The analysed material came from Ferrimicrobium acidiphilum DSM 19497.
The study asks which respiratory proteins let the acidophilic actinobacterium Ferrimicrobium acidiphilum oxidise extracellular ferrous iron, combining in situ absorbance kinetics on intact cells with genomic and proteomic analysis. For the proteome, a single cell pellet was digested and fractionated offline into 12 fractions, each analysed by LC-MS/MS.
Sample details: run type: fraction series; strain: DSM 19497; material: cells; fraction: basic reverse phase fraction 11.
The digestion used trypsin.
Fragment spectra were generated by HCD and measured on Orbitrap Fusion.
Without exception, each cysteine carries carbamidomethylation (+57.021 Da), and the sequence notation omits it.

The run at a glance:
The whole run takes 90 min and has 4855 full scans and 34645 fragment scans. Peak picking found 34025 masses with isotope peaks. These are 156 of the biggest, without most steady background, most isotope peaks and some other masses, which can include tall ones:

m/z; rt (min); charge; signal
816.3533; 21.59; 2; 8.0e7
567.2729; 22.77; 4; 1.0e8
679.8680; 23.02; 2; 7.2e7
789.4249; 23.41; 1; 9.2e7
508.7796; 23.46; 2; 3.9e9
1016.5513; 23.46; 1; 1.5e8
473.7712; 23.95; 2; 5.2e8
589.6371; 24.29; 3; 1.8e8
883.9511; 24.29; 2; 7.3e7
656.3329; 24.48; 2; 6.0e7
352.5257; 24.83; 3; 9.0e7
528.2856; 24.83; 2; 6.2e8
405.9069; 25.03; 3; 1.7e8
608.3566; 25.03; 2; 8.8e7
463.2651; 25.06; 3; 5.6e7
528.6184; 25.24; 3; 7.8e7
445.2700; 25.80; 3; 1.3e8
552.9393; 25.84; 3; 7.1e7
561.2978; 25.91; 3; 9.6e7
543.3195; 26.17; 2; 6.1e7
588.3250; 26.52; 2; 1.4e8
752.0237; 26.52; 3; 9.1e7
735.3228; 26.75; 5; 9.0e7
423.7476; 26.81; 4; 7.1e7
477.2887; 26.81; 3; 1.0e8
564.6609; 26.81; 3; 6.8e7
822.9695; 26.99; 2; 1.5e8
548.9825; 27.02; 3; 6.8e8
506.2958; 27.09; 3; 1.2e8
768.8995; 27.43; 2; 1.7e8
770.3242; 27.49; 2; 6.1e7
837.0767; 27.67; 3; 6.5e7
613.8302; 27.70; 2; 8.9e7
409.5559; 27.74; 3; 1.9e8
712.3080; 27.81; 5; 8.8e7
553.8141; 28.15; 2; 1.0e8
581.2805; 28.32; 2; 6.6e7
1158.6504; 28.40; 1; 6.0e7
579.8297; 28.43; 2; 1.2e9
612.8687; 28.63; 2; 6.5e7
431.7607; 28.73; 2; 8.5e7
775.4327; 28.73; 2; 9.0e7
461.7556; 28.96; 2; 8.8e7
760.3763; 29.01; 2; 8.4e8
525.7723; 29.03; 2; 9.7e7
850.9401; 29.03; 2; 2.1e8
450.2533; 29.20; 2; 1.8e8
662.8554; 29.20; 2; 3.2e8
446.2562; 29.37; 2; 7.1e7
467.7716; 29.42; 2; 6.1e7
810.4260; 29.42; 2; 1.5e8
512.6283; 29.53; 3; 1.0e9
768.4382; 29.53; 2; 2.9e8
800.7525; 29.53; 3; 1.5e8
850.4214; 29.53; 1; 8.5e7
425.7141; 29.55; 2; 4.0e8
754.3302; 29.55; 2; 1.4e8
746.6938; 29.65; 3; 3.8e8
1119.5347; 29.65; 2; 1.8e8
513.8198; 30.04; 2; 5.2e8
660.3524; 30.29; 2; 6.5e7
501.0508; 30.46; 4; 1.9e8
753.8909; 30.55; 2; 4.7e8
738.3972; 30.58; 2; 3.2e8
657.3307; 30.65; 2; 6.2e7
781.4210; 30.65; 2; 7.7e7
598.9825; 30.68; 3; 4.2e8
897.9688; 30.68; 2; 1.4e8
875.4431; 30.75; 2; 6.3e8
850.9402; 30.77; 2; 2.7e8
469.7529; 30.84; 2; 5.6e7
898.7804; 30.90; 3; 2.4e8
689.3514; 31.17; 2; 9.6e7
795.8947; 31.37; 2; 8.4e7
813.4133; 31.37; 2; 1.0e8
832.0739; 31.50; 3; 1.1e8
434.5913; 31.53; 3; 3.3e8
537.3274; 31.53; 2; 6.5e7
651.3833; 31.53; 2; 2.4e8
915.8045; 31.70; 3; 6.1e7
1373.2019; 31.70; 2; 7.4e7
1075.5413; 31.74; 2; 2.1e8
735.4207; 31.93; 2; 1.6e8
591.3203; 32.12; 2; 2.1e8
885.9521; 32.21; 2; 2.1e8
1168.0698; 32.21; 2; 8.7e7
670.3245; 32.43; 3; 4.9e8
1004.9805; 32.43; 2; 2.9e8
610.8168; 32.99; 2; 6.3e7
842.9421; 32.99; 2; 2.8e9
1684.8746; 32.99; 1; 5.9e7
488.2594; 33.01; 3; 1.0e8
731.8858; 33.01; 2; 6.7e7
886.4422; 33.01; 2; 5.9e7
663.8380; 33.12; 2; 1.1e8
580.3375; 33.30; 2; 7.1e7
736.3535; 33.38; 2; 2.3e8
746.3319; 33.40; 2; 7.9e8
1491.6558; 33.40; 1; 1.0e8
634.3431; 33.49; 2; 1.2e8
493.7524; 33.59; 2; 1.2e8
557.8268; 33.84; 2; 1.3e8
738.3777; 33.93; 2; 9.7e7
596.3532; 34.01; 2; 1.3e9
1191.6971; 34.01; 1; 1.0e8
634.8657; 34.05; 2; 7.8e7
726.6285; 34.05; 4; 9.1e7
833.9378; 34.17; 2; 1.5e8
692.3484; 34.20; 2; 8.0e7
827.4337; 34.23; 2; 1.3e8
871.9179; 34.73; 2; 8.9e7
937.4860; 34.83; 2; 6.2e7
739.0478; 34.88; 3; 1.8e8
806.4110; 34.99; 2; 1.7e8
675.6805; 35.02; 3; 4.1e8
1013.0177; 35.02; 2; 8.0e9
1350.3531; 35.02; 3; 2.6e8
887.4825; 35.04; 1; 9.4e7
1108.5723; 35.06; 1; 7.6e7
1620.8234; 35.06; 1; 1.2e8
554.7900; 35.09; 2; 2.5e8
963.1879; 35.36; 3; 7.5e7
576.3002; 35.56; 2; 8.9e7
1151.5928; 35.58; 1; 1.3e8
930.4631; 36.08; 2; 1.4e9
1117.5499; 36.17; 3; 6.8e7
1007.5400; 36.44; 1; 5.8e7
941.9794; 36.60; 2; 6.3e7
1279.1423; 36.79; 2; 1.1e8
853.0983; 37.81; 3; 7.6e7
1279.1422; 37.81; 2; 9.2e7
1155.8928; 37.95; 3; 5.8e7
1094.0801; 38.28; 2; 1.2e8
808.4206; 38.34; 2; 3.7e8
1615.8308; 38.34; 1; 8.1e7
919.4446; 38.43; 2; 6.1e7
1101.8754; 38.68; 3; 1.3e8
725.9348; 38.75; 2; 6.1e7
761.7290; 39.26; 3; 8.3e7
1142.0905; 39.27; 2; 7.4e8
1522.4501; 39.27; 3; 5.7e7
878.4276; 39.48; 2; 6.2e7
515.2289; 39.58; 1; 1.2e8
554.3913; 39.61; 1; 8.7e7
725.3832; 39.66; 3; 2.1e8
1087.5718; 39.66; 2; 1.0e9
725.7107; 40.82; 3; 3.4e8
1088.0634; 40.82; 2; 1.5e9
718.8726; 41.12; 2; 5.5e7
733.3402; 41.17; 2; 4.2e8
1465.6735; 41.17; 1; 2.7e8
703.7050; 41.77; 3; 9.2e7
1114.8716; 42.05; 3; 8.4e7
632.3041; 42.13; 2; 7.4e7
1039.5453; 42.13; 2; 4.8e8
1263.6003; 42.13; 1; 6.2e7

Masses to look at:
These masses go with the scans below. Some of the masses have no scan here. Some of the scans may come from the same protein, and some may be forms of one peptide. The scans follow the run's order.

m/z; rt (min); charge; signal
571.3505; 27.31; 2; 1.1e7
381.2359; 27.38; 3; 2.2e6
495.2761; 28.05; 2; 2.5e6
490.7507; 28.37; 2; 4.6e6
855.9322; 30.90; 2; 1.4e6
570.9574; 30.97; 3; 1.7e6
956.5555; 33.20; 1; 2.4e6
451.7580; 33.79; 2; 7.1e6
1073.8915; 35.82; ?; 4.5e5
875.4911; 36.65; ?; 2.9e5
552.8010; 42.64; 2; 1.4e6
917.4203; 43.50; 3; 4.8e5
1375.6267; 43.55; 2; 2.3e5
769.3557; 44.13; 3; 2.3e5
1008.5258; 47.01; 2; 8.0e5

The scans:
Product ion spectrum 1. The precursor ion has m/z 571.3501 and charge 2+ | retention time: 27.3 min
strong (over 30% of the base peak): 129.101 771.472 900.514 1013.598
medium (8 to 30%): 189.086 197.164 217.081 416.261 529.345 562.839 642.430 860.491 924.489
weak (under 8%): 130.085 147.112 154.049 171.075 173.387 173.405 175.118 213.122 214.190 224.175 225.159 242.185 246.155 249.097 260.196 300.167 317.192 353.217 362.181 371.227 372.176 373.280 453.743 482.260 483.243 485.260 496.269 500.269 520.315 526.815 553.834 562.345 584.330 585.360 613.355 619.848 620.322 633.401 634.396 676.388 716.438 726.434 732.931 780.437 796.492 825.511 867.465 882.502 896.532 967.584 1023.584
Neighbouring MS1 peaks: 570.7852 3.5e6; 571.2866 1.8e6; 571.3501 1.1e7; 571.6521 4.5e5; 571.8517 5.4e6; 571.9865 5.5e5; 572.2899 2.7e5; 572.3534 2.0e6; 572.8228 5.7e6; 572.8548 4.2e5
What each peak is:
y1	175.118
y2	246.155
y3	317.192
y4	416.261
y5	529.345
y6	642.430
y7	771.472
y8	900.514
y9	1013.598
b2	242.185
b3	371.227
b4	500.269
b5	613.355
b6	726.434
b7	825.511
b8	896.532
b9	967.584
y3-NH3	300.167
y8-H2O	882.502
b2-H2O	224.175
b2-NH3	225.159
b3-H2O	353.217
b4-H2O	482.260
b4-NH3	483.243
a2	214.190
a5	585.360
precursor-H2O 2+	562.345
precursor-NH3 2+	562.839
internal LEE	372.176
internal LEEL	485.260
Sequences that fit: {"KLEELLVAAR": "99%"}
Likely interfering peptide: SEGSM(ox)LM(ox)LLK/2 at m/z 570.79, with y1 147.112, b2 217.081, y2 260.196, y3 373.280, y4 520.315, y5 633.401, y6 780.437, y7 867.465, y8 924.489

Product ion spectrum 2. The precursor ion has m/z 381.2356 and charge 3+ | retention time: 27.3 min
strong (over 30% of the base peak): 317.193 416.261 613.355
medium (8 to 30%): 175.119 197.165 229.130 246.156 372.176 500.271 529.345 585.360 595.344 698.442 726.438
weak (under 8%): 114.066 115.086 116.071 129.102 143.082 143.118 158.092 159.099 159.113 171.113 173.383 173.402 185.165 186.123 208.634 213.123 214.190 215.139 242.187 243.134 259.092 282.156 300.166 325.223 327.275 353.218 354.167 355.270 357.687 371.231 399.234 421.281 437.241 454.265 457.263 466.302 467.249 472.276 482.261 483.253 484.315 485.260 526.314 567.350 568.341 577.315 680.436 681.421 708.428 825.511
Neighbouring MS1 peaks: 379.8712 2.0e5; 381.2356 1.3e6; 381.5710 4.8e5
Same neutral mass as scan 1, at another charge and at about the same time. The peaks in common include that scan's b5, b6, b7, y1, y2, y3, y4 and y5.
What each peak is:
y1	175.119
y2	246.156
y3	317.193
y3 2+	159.099
y4	416.261
y4 2+	208.634
y5	529.345
b2	242.187
b3	371.231
b4	500.271
b5	613.355
b6	726.438
b7	825.511
y1-NH3	158.092
y2-NH3	229.130
y3-NH3	300.166
y4-NH3	399.234
b3-H2O	353.218
b4-H2O	482.261
b5-H2O	595.344
b6-H2O	708.428
a2	214.190
a4	472.276
a5	585.360
a6	698.442
internal AA-CO	115.086
internal AA	143.082
internal VA-CO	143.118
internal VA	171.113
internal LE-CO	215.139
internal LE	243.134
internal EE	259.092
internal LEE-H2O	354.167
internal LEE	372.176
internal LEEL	485.260
Sequences that fit: {"KLEELLVAAR": "99%"}

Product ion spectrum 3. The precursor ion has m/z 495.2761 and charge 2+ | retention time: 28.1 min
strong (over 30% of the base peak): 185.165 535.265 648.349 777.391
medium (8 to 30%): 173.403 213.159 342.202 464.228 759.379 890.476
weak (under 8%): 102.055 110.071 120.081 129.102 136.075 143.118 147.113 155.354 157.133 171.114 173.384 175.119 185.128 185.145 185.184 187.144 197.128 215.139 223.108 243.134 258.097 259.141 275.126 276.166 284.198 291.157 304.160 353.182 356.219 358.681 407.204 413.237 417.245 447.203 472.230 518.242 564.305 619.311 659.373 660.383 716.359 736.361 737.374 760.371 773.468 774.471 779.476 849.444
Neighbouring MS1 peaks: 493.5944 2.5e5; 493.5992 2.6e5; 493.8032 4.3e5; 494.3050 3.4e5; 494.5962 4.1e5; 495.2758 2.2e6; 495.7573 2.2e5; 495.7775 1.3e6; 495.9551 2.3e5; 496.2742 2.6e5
What each peak is:
y1	175.119
y2	276.166
y3	407.204
y4	464.228
y5	535.265
y6	648.349
y7	777.391
y8	890.476
b2	213.159
b3	342.202
y2-NH3	259.141
y4-NH3	447.203
y5-NH3	518.242
y7-H2O	759.379
y7-NH3	760.371
a2	185.165
internal LA-CO	157.133
internal LA	185.128
internal IE-CO	215.139
internal IE	243.134
internal IEL	356.219
Imm-E	102.055
Sequences that fit: {"VIELAGMTR": "99%"}

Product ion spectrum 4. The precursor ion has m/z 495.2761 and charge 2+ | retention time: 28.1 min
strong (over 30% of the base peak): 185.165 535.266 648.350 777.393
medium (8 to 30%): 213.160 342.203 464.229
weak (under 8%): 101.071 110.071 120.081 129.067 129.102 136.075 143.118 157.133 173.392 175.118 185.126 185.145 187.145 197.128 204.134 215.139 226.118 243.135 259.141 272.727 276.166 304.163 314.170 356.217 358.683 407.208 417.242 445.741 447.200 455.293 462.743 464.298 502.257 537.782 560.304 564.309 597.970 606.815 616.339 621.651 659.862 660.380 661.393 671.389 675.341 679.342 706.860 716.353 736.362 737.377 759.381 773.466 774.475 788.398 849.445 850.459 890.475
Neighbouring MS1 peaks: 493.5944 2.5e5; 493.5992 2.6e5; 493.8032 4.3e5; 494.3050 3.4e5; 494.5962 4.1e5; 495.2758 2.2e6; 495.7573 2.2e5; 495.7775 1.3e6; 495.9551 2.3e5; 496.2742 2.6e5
The same precursor as scan 3 and at about the same time. Recurring here: that scan's y1, y2, y3, y4, y5, y6, y7 and y8.
What each peak is:
y1	175.118
y2	276.166
y3	407.208
y4	464.229
y5	535.266
y6	648.350
y7	777.393
y8	890.475
y8 2+	445.741
b2	213.160
b3	342.203
y2-NH3	259.141
y4-NH3	447.200
y7-H2O	759.381
a2	185.165
internal AG-CO	101.071
internal AG	129.067
internal LA-CO	157.133
internal LA	185.126
internal IE-CO	215.139
internal IE	243.135
internal ELA	314.170
internal IEL	356.217
Sequences that fit: {"VIELAGMTR": "99%"}

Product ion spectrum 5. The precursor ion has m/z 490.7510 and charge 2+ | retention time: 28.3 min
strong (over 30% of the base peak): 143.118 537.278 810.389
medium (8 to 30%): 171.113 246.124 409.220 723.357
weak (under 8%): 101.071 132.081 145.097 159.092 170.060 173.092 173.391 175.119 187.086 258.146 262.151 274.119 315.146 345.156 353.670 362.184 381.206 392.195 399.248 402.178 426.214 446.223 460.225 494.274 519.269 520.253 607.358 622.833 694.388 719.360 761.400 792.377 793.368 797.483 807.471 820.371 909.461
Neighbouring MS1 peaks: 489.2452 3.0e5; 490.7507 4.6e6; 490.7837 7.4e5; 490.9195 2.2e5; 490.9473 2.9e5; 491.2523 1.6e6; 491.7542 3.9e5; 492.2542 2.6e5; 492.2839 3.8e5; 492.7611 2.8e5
What each peak is:
y1	175.119
y2	262.151
y3	409.220
y4	537.278
y5	723.357
y5 2+	362.184
y6	810.389
y7	909.461
b2	171.113
b3	258.146
y3-NH3	392.195
y4-H2O	519.269
y4-NH3	520.253
y5-NH3 2+	353.670
y6-H2O	792.377
y6-NH3	793.368
y7-H2O 2+	446.223
b4-H2O	426.214
a2	143.118
internal SW-CO	246.124
internal SW	274.119
internal WQ	315.146
internal SWQ	402.178
Imm-Q	101.071
Imm-W	159.092
Sequences that fit: {"AVSWQFSR": "99%"}

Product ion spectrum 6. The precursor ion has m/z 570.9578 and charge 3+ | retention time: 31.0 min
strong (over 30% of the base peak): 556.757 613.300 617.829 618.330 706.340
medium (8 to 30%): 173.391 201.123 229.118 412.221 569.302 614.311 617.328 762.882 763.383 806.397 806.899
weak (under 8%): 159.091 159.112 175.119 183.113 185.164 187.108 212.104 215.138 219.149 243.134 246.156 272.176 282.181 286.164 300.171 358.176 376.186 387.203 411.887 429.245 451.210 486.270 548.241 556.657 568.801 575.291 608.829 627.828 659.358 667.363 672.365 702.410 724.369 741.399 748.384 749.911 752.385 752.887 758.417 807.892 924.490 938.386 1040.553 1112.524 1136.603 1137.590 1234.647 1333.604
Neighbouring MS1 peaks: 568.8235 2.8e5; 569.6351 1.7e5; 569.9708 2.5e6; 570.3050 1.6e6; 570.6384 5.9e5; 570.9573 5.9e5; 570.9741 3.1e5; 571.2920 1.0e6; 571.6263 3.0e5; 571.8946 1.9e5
What each peak is:
y1	175.119
y4	575.291
y7 2+	451.210
y9 2+	556.757
y10 2+	613.300
y11 2+	706.340
y12 2+	762.882
y13 2+	806.397
b2	187.108
b4	486.270
y9-NH3 2+	548.241
b3-H2O	282.181
a2	159.112
internal SLW	387.203
Imm-W	159.091
y12 2+ isotope	763.383
y13 2+ isotope	806.899
Sequences that fit: {"VSLWIPNPNDERDR": "99%"}

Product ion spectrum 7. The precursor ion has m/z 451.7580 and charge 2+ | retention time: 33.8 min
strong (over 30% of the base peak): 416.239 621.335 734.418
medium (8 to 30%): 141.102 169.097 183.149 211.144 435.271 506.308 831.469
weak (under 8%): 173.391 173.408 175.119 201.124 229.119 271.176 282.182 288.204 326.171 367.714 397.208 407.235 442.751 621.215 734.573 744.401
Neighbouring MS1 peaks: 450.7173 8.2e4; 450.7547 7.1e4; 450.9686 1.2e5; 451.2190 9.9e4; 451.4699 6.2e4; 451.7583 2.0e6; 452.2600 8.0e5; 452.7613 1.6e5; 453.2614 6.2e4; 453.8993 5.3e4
What each peak is:
y1	175.119
y2	288.204
y3	435.271
y4	506.308
y5	621.335
y6	734.418
y6 2+	367.714
y7	831.469
y7 2+	416.239
b2	169.097
b3	282.182
b4	397.208
y2-NH3	271.176
y7-H2O 2+	407.235
a2	141.102
precursor-H2O 2+	442.751
internal PL-CO	183.149
internal LD-CO	201.124
internal PL	211.144
internal LD	229.119
internal PLD	326.171
Sequences that fit: {"APLDAFLR": "99%"}

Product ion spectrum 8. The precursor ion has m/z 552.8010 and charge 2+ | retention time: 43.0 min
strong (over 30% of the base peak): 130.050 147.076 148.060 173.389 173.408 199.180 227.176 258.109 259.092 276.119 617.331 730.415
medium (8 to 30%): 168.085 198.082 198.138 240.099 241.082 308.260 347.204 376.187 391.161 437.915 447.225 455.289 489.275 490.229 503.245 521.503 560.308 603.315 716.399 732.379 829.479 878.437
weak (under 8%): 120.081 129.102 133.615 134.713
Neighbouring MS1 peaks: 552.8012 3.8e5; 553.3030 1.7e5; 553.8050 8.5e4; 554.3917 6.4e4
What each peak is:
y1	148.060
y2	276.119
y5	503.245
y8	878.437
b2	227.176
b4	455.289
b7	730.415
b8	829.479
y1-H2O	130.050
y2-H2O	258.109
y2-NH3	259.092
a2	199.180
internal IDF	376.187
internal DFAG	391.161
internal IDFA	447.225
internal LIDF	489.275
Imm-F	120.081
Sequences that fit: {"LLIDFAGVQQ(deam)": "55%", "LLIDFAGVQ(deam)Q": "40%"}
The doubt is over which residue is modified.

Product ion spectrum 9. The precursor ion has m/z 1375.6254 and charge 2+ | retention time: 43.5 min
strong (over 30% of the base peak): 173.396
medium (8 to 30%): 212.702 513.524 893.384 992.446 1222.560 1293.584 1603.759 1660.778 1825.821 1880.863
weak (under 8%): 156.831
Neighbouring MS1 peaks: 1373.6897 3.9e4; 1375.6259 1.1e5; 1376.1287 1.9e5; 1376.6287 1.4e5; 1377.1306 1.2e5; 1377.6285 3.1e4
What each peak is:
y7	893.384
y8	992.446
y10	1222.560
y11	1293.584
y15	1603.759
y16	1660.778
y18	1880.863
Sequences that fit: {"YEAITYEGYGPGGVAVMVECLSDNR": "90%"}

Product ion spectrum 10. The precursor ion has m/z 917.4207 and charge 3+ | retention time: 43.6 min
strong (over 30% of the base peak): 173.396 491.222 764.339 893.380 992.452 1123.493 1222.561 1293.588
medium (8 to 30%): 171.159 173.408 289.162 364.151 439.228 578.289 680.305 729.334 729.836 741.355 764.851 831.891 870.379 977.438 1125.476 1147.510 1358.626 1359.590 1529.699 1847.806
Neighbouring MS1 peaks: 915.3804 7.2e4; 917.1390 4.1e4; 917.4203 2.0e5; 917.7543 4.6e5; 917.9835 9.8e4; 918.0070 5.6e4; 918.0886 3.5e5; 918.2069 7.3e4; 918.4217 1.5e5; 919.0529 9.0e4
The same neutral mass as scan 9, at another charge and at about the same time. The peaks in common include that scan's y7, y8, y10 and y11.
What each peak is:
y2	289.162
y4	491.222
y6	764.339
y7	893.380
y8	992.452
y9	1123.493
y10	1222.561
y11	1293.588
b3	364.151
b5	578.289
b6	741.355
b10	1147.510
Sequences that fit: {"YEAITYEGYGPGGVAVMVECLSDNR": "99%"}

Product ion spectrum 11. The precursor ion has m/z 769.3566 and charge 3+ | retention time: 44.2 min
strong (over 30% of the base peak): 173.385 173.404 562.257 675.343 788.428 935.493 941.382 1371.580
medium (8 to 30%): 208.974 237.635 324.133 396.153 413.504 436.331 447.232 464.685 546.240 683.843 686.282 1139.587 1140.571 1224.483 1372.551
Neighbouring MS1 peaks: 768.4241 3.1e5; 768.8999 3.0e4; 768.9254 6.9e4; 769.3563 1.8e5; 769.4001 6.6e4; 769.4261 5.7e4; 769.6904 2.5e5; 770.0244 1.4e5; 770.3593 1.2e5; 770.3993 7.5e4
What each peak is:
y4	447.232
y5	562.257
y6	675.343
y7	788.428
y8	935.493
y10	1139.587
b3	396.153
b7	941.382
b10	1224.483
b11	1371.580
b11 2+	686.282
internal PWFD	546.240
Sequences that fit: {"EHEPWFDPEGFFIIDNGTR": "99%"}

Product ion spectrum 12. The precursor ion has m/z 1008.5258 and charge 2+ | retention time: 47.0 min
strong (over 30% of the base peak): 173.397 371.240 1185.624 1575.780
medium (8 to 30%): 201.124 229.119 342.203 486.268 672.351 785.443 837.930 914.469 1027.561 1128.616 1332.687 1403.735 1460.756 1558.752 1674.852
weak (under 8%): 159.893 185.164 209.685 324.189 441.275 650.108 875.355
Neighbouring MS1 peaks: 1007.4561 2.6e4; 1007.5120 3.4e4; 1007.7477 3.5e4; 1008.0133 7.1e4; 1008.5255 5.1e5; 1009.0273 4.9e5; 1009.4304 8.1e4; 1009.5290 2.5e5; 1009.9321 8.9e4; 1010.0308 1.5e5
What each peak is:
y3	371.240
y4	486.268
y5	672.351
y6	785.443
y7	914.469
y8	1027.561
y9	1128.616
y10	1185.624
y11	1332.687
y12	1403.735
y13	1460.756
y14	1575.780
y15	1674.852
y15 2+	837.930
b2	229.119
b3	342.203
b4	441.275
y14-NH3	1558.752
b3-H2O	324.189
a2	201.124
Sequences that fit: {"EVLVN(deam)GAFGTIELWDPVR": "90%"}

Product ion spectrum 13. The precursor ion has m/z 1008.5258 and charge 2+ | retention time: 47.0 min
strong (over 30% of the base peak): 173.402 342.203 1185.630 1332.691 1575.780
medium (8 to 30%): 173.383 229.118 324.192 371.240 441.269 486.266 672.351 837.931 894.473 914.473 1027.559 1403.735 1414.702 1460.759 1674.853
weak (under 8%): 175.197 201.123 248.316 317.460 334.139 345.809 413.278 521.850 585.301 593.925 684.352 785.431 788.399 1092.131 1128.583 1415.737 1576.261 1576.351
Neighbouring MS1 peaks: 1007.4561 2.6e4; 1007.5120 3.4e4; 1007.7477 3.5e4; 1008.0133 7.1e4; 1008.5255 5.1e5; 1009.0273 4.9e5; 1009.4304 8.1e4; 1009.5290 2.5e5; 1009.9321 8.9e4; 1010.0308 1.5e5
What each peak is: no assignments
Sequences that fit: no reliable match

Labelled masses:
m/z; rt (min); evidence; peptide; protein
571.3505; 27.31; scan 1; KLEELLVAAR; Uncharacterized protein (A0A0D8FUC7)
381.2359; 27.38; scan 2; KLEELLVAAR; Uncharacterized protein (A0A0D8FUC7)
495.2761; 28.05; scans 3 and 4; VIELAGMTR; rmuC
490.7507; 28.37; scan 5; AVSWQFSR; Probable transcriptional regulatory protein FEAC_02710 (A0A0D8FY58)
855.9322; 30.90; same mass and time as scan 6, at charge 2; VSLWIPNPNDERDR; mshD3
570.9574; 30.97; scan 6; VSLWIPNPNDERDR; mshD3
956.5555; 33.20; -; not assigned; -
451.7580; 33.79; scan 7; APLDAFLR; rmuC
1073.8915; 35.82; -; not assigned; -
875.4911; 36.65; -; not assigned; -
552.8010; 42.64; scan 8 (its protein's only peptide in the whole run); LLIDFAGVQQ(deam) (site uncertain); pcp3 (rests on one peptide)
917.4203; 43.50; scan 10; YEAITYEGYGPGGVAVMVECLSDNR; Probable transcriptional regulatory protein FEAC_02710 (A0A0D8FY58)
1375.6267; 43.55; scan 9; YEAITYEGYGPGGVAVMVECLSDNR; Probable transcriptional regulatory protein FEAC_02710 (A0A0D8FY58)
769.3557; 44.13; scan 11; EHEPWFDPEGFFIIDNGTR; mshD3
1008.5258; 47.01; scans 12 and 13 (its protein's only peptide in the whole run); EVLVN(deam)GAFGTIELWDPVR; mraZ (rests on one peptide)

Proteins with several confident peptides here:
- Scans 3, 4 and 7: 2 peptides of DNA recombination protein RmuC (rmuC, A0A0D8FXR2). These scans cover residues 190-198 and 235-242 of its 428 residues.
- Scans 5, 9 and 10: 2 peptides of Probable transcriptional regulatory protein FEAC_02710 (FEAC_02710, A0A0D8FY58). These scans cover residues 82-106 and 129-136 of its 249 residues.
- Scans 6 and 11: 2 peptides of Mycothiol synthase (mshD3, A0A0D8FUG1). These scans cover residues 111-124 and 195-213 of its 309 residues.